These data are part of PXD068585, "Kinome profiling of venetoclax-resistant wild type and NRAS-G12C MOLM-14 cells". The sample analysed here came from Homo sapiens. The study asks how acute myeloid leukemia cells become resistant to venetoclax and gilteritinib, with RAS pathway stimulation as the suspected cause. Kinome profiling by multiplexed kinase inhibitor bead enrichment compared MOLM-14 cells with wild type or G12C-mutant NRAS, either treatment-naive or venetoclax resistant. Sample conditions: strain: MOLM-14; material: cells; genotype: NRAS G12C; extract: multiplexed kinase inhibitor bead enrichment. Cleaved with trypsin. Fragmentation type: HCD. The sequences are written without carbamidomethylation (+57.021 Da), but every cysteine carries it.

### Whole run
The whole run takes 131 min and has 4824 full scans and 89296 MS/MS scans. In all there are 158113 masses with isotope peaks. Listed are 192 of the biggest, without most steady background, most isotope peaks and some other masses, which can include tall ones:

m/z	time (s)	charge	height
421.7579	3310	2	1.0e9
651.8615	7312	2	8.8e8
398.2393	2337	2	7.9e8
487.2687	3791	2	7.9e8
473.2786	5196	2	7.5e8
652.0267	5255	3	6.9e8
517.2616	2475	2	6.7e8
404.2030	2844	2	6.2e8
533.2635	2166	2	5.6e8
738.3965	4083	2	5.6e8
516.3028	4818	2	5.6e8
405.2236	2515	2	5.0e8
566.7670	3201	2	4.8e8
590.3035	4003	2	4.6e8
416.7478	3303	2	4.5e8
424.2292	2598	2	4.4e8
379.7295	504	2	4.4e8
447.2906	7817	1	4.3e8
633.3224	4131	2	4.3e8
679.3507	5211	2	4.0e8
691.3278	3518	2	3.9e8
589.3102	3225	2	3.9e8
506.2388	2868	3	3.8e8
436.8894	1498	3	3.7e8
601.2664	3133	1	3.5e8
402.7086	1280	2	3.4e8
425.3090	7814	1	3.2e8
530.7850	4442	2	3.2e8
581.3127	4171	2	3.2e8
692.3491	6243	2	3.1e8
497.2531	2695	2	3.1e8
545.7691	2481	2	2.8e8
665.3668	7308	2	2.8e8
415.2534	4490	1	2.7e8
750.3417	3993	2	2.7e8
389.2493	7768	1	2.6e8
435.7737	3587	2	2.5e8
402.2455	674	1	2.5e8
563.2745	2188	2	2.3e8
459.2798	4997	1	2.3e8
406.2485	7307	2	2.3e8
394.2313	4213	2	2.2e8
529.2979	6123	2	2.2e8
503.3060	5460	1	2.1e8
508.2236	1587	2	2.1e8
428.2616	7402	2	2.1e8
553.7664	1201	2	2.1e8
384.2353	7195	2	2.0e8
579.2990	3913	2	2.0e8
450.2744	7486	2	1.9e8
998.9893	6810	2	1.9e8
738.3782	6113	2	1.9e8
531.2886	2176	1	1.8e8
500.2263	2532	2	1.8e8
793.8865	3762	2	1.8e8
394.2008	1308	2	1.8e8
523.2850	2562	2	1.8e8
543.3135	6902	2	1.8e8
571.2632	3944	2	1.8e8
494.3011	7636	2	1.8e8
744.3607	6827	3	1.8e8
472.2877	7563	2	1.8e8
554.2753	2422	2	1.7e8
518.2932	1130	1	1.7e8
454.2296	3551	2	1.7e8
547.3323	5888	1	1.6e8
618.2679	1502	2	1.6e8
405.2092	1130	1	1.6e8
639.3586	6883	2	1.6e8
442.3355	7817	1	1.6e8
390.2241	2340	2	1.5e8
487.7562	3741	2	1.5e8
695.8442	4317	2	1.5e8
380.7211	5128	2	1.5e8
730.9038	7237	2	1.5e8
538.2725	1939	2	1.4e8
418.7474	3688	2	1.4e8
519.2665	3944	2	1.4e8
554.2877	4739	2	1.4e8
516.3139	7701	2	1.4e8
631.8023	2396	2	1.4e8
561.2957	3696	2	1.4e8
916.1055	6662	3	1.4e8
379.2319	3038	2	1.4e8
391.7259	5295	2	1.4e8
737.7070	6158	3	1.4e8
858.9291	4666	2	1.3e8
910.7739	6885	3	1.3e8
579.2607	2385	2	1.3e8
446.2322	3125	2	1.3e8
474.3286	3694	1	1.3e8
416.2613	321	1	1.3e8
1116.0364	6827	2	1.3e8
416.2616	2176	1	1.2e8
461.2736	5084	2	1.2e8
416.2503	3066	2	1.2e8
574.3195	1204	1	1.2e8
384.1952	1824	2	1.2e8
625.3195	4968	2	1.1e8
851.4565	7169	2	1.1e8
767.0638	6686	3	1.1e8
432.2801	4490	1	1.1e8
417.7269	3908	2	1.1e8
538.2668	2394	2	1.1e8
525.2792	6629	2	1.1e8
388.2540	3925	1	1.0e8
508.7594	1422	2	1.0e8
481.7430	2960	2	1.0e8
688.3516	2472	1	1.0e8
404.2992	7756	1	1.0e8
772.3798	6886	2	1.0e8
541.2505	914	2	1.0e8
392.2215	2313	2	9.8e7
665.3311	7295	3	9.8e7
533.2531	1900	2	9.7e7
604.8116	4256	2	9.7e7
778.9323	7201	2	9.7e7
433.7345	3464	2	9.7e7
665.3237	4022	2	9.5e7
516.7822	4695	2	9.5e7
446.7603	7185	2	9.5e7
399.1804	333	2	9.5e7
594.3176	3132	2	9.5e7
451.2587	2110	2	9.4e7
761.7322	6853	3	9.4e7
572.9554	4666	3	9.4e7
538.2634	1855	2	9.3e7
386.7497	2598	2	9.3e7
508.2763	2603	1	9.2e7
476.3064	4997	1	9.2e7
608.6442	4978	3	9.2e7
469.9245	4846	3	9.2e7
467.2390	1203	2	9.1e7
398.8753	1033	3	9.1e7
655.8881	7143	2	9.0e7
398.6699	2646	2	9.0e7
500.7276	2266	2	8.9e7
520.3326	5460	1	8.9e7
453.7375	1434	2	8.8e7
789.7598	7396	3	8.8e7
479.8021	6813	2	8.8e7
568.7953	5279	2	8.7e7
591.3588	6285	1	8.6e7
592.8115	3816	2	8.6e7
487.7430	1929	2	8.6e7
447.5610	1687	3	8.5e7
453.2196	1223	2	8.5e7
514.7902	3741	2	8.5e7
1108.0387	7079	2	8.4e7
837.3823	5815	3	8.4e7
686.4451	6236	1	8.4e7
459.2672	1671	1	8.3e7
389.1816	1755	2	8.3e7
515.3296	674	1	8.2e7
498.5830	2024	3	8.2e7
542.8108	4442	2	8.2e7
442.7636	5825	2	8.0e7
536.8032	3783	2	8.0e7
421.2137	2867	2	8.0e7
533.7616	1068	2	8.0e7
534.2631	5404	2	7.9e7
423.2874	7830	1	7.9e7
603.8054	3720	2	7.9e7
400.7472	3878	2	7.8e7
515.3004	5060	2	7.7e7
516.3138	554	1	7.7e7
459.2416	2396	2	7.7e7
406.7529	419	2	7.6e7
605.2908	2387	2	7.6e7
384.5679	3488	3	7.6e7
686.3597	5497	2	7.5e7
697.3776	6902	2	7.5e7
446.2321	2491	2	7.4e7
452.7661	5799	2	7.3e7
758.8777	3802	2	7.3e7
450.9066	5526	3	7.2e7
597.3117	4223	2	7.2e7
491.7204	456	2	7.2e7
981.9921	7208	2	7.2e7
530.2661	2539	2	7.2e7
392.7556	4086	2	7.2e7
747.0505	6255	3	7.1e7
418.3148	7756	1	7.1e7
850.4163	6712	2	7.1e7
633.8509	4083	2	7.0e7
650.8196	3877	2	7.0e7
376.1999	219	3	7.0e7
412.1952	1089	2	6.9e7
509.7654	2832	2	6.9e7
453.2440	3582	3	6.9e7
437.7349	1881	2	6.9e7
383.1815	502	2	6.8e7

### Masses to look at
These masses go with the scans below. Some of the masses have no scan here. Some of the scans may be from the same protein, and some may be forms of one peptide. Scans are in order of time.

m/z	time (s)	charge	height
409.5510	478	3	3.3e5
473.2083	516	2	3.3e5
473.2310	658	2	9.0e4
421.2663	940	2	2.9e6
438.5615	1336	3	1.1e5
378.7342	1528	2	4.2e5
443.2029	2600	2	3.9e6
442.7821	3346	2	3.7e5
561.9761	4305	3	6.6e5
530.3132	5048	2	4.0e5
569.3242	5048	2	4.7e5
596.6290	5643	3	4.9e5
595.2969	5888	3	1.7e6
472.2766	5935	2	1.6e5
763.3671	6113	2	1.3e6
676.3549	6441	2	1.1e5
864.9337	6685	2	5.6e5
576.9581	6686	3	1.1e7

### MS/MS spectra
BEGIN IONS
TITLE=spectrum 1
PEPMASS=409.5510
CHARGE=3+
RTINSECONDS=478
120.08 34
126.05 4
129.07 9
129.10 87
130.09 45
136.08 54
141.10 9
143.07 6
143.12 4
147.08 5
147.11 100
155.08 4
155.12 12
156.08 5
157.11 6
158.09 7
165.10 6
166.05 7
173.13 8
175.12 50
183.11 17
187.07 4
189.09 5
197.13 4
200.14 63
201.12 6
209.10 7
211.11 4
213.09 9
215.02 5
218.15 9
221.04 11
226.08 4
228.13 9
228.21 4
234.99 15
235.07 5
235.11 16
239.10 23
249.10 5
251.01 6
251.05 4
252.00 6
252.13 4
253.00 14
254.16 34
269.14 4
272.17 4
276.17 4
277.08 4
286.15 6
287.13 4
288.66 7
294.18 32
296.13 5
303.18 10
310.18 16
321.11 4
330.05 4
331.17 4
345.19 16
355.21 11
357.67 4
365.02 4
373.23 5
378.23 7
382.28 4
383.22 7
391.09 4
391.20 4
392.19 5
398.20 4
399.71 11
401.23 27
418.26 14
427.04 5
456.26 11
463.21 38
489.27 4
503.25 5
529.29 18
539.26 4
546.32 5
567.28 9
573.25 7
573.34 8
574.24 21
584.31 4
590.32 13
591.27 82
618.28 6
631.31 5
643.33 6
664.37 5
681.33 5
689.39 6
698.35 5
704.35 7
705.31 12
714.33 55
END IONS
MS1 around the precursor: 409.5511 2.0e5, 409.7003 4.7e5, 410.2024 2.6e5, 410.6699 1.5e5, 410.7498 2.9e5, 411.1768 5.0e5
Best candidate: RPFQNQTHAK [confident]
From: Mitogen-activated protein kinase 8 (MAPK8, P45983) (or a close relative)
Fragment matches: 147.11 y1, 129.10 y1-H2O, 200.14 y2-H2O, 130.09 y1-NH3, 120.08 Imm-F, 254.16 b2, 401.23 b3, 529.29 b4, 355.21 y3, 456.26 y4, 567.28 y5-NH3, 218.15 y2, 383.22 b3-H2O, 643.33 b5, 201.12 b3²⁺, 373.23 a3, 698.35 y6, 681.33 y6-NH3, 584.31 y5

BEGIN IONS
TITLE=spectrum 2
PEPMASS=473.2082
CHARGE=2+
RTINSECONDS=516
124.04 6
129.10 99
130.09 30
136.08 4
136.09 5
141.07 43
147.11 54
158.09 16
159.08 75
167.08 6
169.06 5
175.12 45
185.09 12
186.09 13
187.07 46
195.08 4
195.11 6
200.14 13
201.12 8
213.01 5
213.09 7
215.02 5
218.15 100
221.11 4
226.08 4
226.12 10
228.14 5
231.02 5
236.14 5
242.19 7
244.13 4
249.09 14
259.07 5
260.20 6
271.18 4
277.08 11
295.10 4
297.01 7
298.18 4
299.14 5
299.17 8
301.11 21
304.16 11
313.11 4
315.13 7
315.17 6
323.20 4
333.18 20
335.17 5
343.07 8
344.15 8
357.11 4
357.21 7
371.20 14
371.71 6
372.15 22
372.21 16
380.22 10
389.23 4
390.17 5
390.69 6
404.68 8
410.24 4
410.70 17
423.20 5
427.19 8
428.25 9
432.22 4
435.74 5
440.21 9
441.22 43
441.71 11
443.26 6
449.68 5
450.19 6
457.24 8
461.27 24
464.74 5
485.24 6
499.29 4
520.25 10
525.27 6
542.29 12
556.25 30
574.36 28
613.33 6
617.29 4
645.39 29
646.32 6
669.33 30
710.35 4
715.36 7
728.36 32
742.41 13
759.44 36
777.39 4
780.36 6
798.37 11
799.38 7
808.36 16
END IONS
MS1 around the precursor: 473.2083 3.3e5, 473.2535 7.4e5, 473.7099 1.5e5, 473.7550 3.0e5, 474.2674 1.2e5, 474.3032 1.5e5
Best candidate: M[Oxidation]ELDHER [confident]
From: Mitogen-activated protein kinase 8 (MAPK8, P45983) (or a close relative)
Fragment matches: 175.12 y1, 441.22 y3, 669.33 y5, 556.25 y4, 158.09 y1-NH3, 249.09 a2, 277.08 b2, 798.37 y6, 304.16 y2, 213.09 b2-CH4SO, 780.36 y6-H2O, 390.69 y6-H2O²⁺, 390.17 b3, 335.17 y5²⁺, 259.07 b2-H2O

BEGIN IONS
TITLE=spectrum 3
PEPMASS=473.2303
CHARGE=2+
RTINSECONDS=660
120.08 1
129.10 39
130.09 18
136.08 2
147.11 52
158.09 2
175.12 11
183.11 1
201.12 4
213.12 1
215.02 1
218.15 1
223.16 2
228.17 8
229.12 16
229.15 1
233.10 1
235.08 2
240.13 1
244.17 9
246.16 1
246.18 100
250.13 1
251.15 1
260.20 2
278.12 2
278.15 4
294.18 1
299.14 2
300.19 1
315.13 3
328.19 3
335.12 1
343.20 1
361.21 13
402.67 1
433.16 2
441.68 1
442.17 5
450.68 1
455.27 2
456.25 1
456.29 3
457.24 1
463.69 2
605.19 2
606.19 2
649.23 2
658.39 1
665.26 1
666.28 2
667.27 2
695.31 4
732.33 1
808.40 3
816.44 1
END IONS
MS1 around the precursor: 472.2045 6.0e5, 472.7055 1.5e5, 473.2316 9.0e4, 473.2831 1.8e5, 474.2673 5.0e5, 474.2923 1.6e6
Best candidate: no confident match

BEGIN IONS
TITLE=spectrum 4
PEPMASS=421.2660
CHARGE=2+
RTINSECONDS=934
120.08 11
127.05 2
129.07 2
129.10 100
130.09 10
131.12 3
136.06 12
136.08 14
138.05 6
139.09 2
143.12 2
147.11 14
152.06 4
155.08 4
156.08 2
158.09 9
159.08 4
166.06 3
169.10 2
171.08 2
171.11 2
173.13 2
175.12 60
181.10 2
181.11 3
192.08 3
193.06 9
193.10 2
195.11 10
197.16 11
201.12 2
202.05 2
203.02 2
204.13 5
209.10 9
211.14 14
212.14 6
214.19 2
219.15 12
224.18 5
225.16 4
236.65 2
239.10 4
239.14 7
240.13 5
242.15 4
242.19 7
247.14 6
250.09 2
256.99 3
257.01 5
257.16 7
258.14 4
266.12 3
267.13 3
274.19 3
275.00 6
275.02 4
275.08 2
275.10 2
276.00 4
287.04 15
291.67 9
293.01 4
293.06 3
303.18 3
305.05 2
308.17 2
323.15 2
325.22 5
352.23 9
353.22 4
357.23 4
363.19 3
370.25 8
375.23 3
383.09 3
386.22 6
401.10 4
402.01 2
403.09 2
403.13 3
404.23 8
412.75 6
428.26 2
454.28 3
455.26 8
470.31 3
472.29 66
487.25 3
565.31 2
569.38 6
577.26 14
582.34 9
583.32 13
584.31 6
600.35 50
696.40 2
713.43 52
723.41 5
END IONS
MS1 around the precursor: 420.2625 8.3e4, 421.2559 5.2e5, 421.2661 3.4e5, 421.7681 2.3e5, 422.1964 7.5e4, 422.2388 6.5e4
Best candidate: KLQPTVR [confident]
From: Mitogen-activated protein kinase 8 (MAPK8, P45983) (or a close relative)
Fragment matches: 472.29 y4, 175.12 y1, 713.43 y6, 600.35 y5, 583.32 y5-NH3, 158.09 y1-NH3, 582.34 y5-H2O, 291.67 y5-H2O²⁺, 352.23 b3-H2O, 370.25 b3, 455.26 y4-NH3, 242.19 b2, 257.16 y2-NH3, 412.75 prec-NH3²⁺, 224.18 b2-H2O, 242.15 LQ internal, 225.16 b2-NH3, 357.23 y3-H2O, 353.22 b3-NH3, 454.28 y4-H2O, 375.23 y3, 274.19 y2, 214.19 a2, 201.12 TV internal, 236.65 y4²⁺, 696.40 y6-NH3, 173.13 TV-CO internal

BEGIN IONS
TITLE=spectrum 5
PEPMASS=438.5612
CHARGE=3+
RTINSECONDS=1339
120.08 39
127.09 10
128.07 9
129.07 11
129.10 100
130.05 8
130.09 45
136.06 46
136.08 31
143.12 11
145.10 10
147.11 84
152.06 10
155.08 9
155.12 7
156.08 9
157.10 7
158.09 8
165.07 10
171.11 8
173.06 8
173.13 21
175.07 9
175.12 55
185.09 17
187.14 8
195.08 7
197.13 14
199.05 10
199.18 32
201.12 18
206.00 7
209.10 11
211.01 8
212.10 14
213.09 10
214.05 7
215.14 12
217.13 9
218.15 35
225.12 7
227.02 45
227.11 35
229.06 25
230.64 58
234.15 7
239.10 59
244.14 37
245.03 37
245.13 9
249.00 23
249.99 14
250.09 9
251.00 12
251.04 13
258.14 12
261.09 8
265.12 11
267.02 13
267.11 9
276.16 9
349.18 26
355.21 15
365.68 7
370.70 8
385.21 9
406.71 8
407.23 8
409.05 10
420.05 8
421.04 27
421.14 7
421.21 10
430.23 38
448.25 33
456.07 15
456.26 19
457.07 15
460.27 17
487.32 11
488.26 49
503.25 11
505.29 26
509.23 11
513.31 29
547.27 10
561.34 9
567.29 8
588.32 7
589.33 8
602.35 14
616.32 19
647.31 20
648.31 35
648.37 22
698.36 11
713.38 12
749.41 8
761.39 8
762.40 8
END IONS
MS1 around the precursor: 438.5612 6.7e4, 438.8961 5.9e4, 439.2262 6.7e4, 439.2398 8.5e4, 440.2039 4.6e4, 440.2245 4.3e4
Compared with scan 1, this peptide measures about 87.03 Da heavier. Shared peaks include scan 1's y1, y2, y3, y4 and y6. Shifted by that mass: scan 1's b3 to 488.26 (b4 here), b4 to 616.32 (b5 here).
Best candidate: SRPFQNQTHAK [confident]
From: Mitogen-activated protein kinase 8 (MAPK8, P45983) (or a close relative)
Fragment matches: 129.10 y1-H2O, 147.11 y1, 488.26 b4, 130.09 y1-NH3, 120.08 Imm-F, 244.14 b2, 218.15 y2, 227.11 b2-NH3, 456.26 y4, 616.32 b5, 201.12 y2-NH3, 460.27 a4, 355.21 y3, 698.36 y6, 421.21 b7-NH3²⁺, 567.29 y5-NH3, 365.68 b6²⁺, 588.32 a5

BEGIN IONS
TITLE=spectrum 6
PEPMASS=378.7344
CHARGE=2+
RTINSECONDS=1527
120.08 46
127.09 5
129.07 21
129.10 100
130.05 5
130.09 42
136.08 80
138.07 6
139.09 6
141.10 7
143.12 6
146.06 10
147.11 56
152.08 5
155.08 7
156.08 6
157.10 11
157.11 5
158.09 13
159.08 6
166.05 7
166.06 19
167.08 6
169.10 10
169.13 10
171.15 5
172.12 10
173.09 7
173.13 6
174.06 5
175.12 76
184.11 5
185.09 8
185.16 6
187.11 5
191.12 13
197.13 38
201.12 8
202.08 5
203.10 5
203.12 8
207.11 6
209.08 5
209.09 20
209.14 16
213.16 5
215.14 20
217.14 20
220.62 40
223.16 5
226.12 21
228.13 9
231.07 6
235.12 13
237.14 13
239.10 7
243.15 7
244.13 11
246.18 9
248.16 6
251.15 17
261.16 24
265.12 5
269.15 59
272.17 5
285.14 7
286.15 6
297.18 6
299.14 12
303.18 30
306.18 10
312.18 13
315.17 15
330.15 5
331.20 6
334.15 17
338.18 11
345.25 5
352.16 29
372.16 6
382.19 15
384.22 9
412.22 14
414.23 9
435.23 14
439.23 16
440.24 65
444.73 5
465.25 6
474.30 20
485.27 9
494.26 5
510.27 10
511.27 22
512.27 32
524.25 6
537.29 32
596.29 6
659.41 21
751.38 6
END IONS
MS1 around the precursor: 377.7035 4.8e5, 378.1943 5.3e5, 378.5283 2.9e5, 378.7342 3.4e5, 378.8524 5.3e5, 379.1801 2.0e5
Best candidate: PSNIVVK [likely]
From: Mitogen-activated protein kinase 8 (MAPK8, P45983) (or a close relative), if the peptide is right
Fragment matches: 129.10 y1-H2O, 147.11 y1, 130.09 y1-NH3, 659.41 y6, 412.22 b4, 299.14 b3, 157.10 a2, 246.18 y2, 384.22 a4, 185.09 b2, 167.08 b2-H2O, 494.26 b5-NH3, 345.25 y3

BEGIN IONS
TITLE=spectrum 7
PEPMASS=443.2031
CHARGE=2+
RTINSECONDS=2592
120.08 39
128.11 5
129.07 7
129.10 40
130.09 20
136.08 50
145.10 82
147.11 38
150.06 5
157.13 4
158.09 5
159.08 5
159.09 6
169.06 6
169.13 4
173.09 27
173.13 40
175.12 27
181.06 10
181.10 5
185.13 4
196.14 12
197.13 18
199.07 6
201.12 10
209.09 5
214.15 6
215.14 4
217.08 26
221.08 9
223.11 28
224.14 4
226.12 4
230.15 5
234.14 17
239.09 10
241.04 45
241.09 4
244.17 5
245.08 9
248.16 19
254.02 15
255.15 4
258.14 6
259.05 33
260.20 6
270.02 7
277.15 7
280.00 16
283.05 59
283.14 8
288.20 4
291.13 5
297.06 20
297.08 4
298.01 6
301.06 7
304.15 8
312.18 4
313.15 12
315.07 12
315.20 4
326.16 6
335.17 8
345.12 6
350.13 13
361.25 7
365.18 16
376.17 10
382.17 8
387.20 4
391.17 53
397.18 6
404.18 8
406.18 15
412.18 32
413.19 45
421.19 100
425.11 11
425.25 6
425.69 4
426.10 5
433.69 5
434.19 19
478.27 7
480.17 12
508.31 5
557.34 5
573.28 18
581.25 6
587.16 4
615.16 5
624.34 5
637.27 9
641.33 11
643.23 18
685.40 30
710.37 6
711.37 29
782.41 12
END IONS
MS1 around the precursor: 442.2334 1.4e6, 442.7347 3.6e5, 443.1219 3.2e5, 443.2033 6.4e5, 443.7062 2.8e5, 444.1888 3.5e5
Best candidate: DEYIMSK [probable]
From: Serine/threonine-protein kinase Chk2 (CHEK2, O96017)
Fragment matches: 136.08 Imm-Y, 129.10 y1-H2O, 147.11 y1, 217.08 a2, 130.09 y1-NH3, 234.14 y2, 365.18 y3, 641.33 y5, 245.08 b2, 478.27 y4

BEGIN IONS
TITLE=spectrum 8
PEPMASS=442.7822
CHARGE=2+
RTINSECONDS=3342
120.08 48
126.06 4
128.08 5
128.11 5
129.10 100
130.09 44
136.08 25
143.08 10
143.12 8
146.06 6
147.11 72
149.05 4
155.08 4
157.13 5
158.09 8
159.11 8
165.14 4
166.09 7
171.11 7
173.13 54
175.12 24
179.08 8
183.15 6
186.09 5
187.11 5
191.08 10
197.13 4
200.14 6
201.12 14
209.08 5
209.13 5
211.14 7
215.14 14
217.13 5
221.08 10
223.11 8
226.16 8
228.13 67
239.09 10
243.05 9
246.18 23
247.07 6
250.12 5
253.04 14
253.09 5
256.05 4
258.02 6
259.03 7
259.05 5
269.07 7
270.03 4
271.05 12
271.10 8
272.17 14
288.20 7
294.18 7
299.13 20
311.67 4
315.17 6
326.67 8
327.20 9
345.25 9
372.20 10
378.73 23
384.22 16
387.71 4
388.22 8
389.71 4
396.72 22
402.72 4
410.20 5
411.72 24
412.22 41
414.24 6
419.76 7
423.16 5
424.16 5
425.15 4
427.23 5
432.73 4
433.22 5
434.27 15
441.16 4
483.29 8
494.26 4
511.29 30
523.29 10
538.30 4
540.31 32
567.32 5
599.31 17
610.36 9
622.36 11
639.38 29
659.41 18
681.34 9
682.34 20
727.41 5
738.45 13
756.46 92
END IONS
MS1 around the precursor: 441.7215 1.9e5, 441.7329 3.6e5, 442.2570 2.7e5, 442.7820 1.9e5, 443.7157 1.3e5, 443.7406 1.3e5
Best candidate: KPSNIVVK [confident]
From: Mitogen-activated protein kinase 8 (MAPK8, P45983) (or a close relative)
Fragment matches: 129.10 y1-H2O, 756.46 y7, 147.11 y1, 130.09 y1-NH3, 412.22 PSNI internal, 540.31 b5, 511.29 PSNIV internal, 639.38 b6, 246.18 y2, 378.73 y7²⁺, 299.13 PSN internal, 659.41 y6, 434.27 prec-NH3²⁺, 738.45 b7, 622.36 b6-NH3, 523.29 b5-NH3, 610.36 PSNIVV internal, 327.20 NIV internal, 345.25 y3, 226.16 b2, 414.24 SNIV internal, 315.17 SNI internal, 209.13 b2-NH3, 410.20 b4-NH3, 427.23 b4

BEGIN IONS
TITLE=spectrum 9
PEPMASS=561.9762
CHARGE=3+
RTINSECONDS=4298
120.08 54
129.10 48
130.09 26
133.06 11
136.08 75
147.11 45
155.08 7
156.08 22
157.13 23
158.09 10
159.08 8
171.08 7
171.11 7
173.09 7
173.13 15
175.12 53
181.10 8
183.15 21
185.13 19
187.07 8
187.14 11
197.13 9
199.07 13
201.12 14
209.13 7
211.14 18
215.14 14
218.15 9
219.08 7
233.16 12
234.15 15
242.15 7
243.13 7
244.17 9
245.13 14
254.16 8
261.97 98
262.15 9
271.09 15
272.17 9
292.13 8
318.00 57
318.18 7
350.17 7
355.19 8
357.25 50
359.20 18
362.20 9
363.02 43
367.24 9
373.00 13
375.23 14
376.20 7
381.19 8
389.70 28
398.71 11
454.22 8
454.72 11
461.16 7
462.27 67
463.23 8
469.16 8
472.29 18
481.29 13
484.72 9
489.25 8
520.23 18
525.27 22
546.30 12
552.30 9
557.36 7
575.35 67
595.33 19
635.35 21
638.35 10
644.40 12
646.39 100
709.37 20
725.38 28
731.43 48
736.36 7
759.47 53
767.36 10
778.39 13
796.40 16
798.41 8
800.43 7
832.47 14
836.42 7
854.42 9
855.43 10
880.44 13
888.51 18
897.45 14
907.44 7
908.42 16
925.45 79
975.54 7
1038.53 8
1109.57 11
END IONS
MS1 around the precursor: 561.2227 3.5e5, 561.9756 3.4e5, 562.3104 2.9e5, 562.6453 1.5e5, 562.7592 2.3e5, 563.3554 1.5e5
Best candidate: RPLNNNSEIALSLSR [confident]
From: Serine/threonine-protein kinase Chk2 (CHEK2, O96017)
Fragment matches: 646.39 y6, 925.45 b8, 575.35 y5, 462.27 y4, 759.47 y7, 175.12 y1, 389.70 b7-H2O²⁺, 709.37 b6, 595.33 b5, 888.51 y8, 908.42 b8-NH3, 796.40 b7, 245.13 y2-NH3, 375.23 y3, 897.45 a8, 778.39 b7-H2O, 481.29 b4, 398.71 b7²⁺, 454.72 b8-NH3²⁺, 1109.57 b10, 158.09 y1-NH3, 262.15 y2, 367.24 b3, 454.22 b8-H2O²⁺, 355.19 b6²⁺, 254.16 b2, 1038.53 b9, 463.23 b8²⁺, 975.54 y9, 907.44 b8-H2O

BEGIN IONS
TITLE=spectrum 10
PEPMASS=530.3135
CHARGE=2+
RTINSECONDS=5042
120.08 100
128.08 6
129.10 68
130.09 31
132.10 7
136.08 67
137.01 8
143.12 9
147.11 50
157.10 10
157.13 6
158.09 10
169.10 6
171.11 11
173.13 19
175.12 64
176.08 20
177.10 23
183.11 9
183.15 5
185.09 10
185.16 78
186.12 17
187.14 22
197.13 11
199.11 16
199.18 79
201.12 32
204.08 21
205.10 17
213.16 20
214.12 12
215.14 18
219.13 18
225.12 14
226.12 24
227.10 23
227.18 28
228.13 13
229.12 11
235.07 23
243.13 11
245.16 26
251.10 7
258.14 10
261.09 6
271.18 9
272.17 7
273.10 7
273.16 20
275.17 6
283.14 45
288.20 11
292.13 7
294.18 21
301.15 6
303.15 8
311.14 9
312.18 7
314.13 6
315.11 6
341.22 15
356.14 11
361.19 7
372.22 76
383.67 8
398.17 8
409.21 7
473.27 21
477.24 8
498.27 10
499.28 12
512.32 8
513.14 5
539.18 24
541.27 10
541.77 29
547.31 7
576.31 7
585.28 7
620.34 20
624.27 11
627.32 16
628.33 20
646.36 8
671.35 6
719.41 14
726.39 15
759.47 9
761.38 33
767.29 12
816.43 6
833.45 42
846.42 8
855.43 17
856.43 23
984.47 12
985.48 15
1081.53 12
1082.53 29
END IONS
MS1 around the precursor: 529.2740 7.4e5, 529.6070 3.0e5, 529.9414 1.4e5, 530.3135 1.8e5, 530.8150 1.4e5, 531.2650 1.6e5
Best candidate: LLNVFTPQK [confident]
From: Mitogen-activated protein kinase 8 (MAPK8, P45983) (or a close relative)
Fragment matches: 120.08 Imm-F, 199.18 a2, 372.22 y3, 129.10 y1-H2O, 147.11 y1, 833.45 y7, 130.09 y1-NH3, 227.18 b2, 473.27 y4, 620.34 y5, 341.22 b3, 719.41 y6, 228.13 y4-H2O²⁺, 258.14 y2-NH3, 361.19 NVF internal, 816.43 y7-NH3, 275.17 y2

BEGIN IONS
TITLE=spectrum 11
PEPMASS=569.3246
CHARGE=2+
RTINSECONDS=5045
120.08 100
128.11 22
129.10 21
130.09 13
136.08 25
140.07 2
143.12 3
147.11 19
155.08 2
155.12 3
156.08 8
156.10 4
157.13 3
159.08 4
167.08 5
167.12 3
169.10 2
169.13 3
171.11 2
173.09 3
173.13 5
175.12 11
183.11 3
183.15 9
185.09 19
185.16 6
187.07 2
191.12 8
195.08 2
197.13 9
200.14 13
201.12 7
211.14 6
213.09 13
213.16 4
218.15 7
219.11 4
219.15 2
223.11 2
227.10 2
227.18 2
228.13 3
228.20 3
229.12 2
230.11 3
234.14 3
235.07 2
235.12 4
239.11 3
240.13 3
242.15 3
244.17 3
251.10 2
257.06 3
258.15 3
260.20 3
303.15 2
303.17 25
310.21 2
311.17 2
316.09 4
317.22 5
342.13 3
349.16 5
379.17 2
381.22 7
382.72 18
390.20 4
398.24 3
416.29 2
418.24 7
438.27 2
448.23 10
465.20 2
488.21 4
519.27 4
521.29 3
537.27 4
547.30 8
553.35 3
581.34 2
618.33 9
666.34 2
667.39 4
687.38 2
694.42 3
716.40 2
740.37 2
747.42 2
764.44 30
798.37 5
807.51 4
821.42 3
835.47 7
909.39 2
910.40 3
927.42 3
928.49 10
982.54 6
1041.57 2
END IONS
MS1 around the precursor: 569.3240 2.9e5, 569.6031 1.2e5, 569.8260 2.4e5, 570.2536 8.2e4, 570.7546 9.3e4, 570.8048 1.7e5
Best candidate: [Acetyl]-IFAPNHVVAK [probable]
From: Large ribosomal subunit protein eL20 (RPL18A, Q02543)
Fragment matches: 120.08 Imm-F, 764.44 y7, 303.17 b2, 128.11 a1, 129.10 y1-H2O, 147.11 y1, 382.72 y7²⁺, 200.14 y2-H2O, 130.09 y1-NH3, 448.23 PNHV internal, 618.33 PNHVVA internal, 547.30 PNHVV internal, 191.12 FA-CO internal, 835.47 y8, 218.15 y2, 418.24 y8²⁺, 201.12 y2-NH3, 982.54 y9, 349.16 PNH internal, 317.22 y3, 667.39 y6, 219.11 FA internal, 156.10 b1, 553.35 y5, 821.42 b7, 143.12 VA-CO internal, 171.11 VA internal, 169.10 AP internal, 416.29 y4, 747.42 y7-NH3

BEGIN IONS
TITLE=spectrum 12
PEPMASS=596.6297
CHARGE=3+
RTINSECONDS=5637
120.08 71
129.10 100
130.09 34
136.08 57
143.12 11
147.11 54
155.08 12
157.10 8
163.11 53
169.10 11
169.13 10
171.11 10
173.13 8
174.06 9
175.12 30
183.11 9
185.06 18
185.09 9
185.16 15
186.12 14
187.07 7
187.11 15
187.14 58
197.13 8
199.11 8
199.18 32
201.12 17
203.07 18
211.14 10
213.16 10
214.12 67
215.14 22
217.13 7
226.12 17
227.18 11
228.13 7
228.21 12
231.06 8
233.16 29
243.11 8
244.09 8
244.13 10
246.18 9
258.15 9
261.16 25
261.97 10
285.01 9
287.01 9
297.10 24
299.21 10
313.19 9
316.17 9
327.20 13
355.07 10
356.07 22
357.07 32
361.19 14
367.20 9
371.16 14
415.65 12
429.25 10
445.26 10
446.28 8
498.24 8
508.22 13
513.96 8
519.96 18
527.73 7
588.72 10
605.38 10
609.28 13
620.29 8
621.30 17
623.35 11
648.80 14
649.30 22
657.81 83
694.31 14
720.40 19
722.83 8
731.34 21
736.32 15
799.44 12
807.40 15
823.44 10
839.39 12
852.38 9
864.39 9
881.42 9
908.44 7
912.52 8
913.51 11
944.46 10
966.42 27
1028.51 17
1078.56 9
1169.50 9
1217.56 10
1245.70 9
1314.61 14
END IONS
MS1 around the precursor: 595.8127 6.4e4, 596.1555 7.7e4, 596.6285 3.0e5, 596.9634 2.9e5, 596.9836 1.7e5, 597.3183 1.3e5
Best candidate: GGVLFPGTDHIDQW[Trp->Kynurenin]NK [probable]
From: a variant or close relative of Mitogen-activated protein kinase 8 (MAPK8, P45983)
Fragment matches: 129.10 y1-H2O, 657.81 y11²⁺, 120.08 Imm-F, 214.12 b3, 147.11 y1, 130.09 y1-NH3, 261.16 y2, 649.30 y11-H2O²⁺ isotope, 731.34 y12²⁺, 621.30 PGTDHI internal, 226.12 y3²⁺, 807.40 y6, 1314.61 y11, 186.12 a3, 371.16 PGTD internal, 694.31 y5, 648.80 y11-H2O²⁺, 508.22 PGTDH internal, 327.20 b4, 609.28 y10²⁺, 944.46 y7, 299.21 a4, 1217.56 y10, 244.13 y2-NH3, 722.83 y12-NH3²⁺

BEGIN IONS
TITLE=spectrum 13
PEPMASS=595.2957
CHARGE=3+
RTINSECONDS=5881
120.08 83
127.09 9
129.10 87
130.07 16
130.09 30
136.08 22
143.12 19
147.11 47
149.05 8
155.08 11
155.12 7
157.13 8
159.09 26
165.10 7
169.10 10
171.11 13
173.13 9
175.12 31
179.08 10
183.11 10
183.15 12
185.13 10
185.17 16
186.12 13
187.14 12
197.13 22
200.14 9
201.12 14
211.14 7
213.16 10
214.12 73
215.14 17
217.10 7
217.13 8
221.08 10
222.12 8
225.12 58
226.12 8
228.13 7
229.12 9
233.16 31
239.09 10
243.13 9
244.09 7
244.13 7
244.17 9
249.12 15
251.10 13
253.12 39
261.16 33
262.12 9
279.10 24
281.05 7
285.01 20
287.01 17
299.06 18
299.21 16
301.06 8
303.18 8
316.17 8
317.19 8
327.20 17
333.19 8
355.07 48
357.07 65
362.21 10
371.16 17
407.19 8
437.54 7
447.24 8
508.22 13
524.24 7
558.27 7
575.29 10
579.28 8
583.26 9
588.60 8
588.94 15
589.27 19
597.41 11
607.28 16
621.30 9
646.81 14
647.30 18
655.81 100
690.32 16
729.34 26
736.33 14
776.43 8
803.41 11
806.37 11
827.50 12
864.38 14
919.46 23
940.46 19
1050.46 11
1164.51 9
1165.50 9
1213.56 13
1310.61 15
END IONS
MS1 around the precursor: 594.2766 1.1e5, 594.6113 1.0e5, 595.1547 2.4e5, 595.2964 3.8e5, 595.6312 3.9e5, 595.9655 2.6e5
Against scan 12, this peptide measures about 4.00 Da lighter. Recurring here: that scan's b3, b4, y1 and y2. Moved by the same mass, divided by the ion's charge: scan 12's y5 to 690.32, y6 to 803.41, y7 to 940.46, y10 to 1213.56, y10²⁺ to 607.28.
Best candidate: GGVLFPGTDHIDQWNK [confident]
From: a variant or close relative of Mitogen-activated protein kinase 8 (MAPK8, P45983)
Fragment matches: 655.81 y11²⁺, 129.10 y1-H2O, 120.08 Imm-F, 214.12 b3, 147.11 y1, 261.16 y2, 130.09 y1-NH3, 159.09 Imm-W, 729.34 y12²⁺, 940.46 y7, 647.30 y11-NH3²⁺, 327.20 b4, 371.16 PGTD internal, 690.32 y5, 607.28 y10²⁺, 299.21 a4, 1310.61 y11, 646.81 y11-H2O²⁺, 186.12 a3, 508.22 PGTDH internal, 1213.56 y10, 803.41 y6, 575.29 y4, 621.30 PGTDHI internal, 447.24 y3, 558.27 y4-NH3, 244.13 y2-NH3

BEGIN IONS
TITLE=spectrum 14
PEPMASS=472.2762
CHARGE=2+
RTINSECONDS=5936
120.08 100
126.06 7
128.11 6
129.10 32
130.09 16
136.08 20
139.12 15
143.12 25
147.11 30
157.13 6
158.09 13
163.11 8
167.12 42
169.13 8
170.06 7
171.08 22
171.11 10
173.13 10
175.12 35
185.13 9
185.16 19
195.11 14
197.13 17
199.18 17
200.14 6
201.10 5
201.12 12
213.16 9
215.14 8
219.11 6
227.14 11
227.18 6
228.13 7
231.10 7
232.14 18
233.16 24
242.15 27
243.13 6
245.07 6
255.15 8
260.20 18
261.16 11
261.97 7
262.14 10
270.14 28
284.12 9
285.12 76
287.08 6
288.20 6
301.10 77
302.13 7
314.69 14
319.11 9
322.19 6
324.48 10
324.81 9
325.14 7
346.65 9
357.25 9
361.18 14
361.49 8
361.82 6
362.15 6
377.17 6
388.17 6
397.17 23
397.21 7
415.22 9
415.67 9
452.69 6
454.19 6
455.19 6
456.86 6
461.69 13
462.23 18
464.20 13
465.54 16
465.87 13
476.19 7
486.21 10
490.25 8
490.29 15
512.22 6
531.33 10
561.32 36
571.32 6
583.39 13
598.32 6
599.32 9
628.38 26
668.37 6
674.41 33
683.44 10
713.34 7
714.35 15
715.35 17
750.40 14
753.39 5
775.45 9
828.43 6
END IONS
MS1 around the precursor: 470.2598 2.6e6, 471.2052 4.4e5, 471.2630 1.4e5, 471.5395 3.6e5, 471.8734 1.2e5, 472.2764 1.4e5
Best candidate: [Acetyl]-GAVIATELK [likely]
From: Eukaryotic translation initiation factor 3 subunit D (EIF3D, O15371), if the peptide is right
Fragment matches: 561.32 y5, 674.41 y6, 129.10 y1-H2O, 147.11 y1, 270.14 b3, 242.15 a3, 171.08 b2, 260.20 y2, 130.09 y1-NH3, 490.29 y4

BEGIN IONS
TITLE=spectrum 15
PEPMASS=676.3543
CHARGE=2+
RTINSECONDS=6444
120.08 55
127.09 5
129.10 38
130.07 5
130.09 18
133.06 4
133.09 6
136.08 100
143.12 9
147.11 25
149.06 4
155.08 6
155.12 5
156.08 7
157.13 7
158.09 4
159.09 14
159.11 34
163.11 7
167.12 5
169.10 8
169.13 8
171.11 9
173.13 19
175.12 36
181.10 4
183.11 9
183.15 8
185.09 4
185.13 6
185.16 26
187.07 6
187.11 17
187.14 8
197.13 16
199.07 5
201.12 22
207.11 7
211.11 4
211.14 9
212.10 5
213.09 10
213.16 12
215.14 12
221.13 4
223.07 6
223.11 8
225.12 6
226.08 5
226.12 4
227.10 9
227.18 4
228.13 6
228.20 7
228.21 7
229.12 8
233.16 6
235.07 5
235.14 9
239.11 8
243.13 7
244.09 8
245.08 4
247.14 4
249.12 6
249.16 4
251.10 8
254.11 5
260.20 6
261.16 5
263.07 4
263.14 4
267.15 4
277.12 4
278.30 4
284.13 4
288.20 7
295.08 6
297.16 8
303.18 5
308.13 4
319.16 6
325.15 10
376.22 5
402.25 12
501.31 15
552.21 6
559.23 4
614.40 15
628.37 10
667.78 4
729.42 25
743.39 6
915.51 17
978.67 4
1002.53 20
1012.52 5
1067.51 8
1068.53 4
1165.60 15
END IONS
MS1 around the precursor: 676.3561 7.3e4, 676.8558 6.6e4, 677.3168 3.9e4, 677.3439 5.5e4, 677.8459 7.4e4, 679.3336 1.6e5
Best candidate: SVYSWDIVVQR [confident]
From: Eukaryotic translation initiation factor 3 subunit D (EIF3D, O15371)
Fragment matches: 136.08 Imm-Y, 175.12 y1, 159.11 a2, 729.42 y6, 1002.53 y8, 187.11 b2, 915.51 y7, 501.31 y4, 614.40 y5, 1165.60 y9, 159.09 Imm-W, 402.25 y3, 169.10 b2-H2O, 552.21 YSWD internal, 303.18 y2, 158.09 y1-NH3

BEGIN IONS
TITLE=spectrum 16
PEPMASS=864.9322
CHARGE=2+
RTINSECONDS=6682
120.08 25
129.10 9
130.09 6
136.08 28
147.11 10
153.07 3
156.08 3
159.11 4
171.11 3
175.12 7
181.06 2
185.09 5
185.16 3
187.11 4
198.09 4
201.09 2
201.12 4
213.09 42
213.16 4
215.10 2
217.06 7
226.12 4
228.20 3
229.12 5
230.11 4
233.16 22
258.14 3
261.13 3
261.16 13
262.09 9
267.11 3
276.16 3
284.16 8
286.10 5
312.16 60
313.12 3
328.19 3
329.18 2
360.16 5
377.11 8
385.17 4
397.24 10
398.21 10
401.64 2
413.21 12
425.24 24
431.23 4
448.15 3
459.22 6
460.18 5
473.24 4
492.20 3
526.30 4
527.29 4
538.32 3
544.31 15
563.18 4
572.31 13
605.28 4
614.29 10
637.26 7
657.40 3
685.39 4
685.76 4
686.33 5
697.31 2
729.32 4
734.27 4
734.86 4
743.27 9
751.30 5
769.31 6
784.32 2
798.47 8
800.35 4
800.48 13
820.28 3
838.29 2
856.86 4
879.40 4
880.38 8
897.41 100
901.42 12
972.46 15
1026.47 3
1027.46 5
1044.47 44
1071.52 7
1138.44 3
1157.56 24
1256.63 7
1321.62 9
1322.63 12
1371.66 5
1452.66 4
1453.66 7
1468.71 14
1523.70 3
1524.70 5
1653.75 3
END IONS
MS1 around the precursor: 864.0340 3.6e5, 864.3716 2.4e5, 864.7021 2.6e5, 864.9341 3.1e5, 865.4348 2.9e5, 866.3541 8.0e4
Best candidate: LFPDVLFPADSEHNK [confident]
From: Mitogen-activated protein kinase 8 (MAPK8, P45983)
Fragment matches: 897.41 y8, 312.16 PDV internal, 1044.47 y9, 120.08 Imm-F, 1157.56 y10, 425.24 PDVL internal, 233.16 a2, 544.31 a5, 1468.71 b13, 261.16 b2, 572.31 b5, 614.29 y5, 147.11 y1, 398.21 y3, 129.10 y1-H2O, 880.38 y8-NH3, 637.26 PADSEH internal, 1256.63 y11, 459.22 FPDV internal, 130.09 y1-NH3, 1371.66 y12, 686.33 y12²⁺, 360.16 FPD internal, 1027.46 y9-NH3, 734.86 b13²⁺, 685.39 b6, 879.40 y8-H2O, 800.35 y7, 473.24 b4, 729.32 y6, 1026.47 y9-H2O, 328.19 DVL internal, 657.40 a6
Probable co-eluting peptide: M[Oxidation]NDADSTSVEAMYSVASQCLHEK/3 at m/z 863.70, with 262.09 b2, 276.16 y2, 377.11 b3, 413.21 y3, 448.15 b4, 526.30 y4, 563.18 b5, 838.29 b8, 901.42 y7, 972.46 y8, 1071.52 y9, 1321.62 y11, 1452.66 y12, 1523.70 y13

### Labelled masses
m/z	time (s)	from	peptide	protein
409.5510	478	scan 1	RPFQNQTHAK	MAPK8 (or a close relative)
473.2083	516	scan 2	M[Oxidation]ELDHER	MAPK8 (or a close relative)
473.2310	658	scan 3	no label	-
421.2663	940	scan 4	KLQPTVR	MAPK8 (or a close relative)
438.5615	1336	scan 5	SRPFQNQTHAK	MAPK8 (or a close relative)
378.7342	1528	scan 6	PSNIVVK (uncertain)	MAPK8 (or a close relative), if the peptide is right
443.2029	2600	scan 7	DEYIMSK	CHEK2
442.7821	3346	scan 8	KPSNIVVK	MAPK8 (or a close relative)
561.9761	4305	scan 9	RPLNNNSEIALSLSR	CHEK2
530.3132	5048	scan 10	LLNVFTPQK	MAPK8 (or a close relative)
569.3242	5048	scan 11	[Acetyl]-IFAPNHVVAK	RPL18A
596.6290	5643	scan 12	GGVLFPGTDHIDQW[Trp->Kynurenin]NK	a variant or close relative of MAPK8
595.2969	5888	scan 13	GGVLFPGTDHIDQWNK	a variant or close relative of MAPK8
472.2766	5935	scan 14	[Acetyl]-GAVIATELK (uncertain)	EIF3D, if the peptide is right
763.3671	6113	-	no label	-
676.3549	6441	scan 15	SVYSWDIVVQR	EIF3D
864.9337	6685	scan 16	LFPDVLFPADSEHNK	MAPK8
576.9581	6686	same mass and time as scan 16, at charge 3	LFPDVLFPADSEHNK	MAPK8

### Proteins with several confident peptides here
- Scans 1, 2, 4, 5, 8, 10, 12, 13 and 16: 8 peptides of Mitogen-activated protein kinase 8 (MAPK8, P45983) or of its close relatives. Scan 6 may belong here too.
- Scans 7 and 9: 2 peptides of Serine/threonine-protein kinase Chk2 (CHEK2, O96017). These scans cover residues 181-195 and 218-224 of its 543 residues.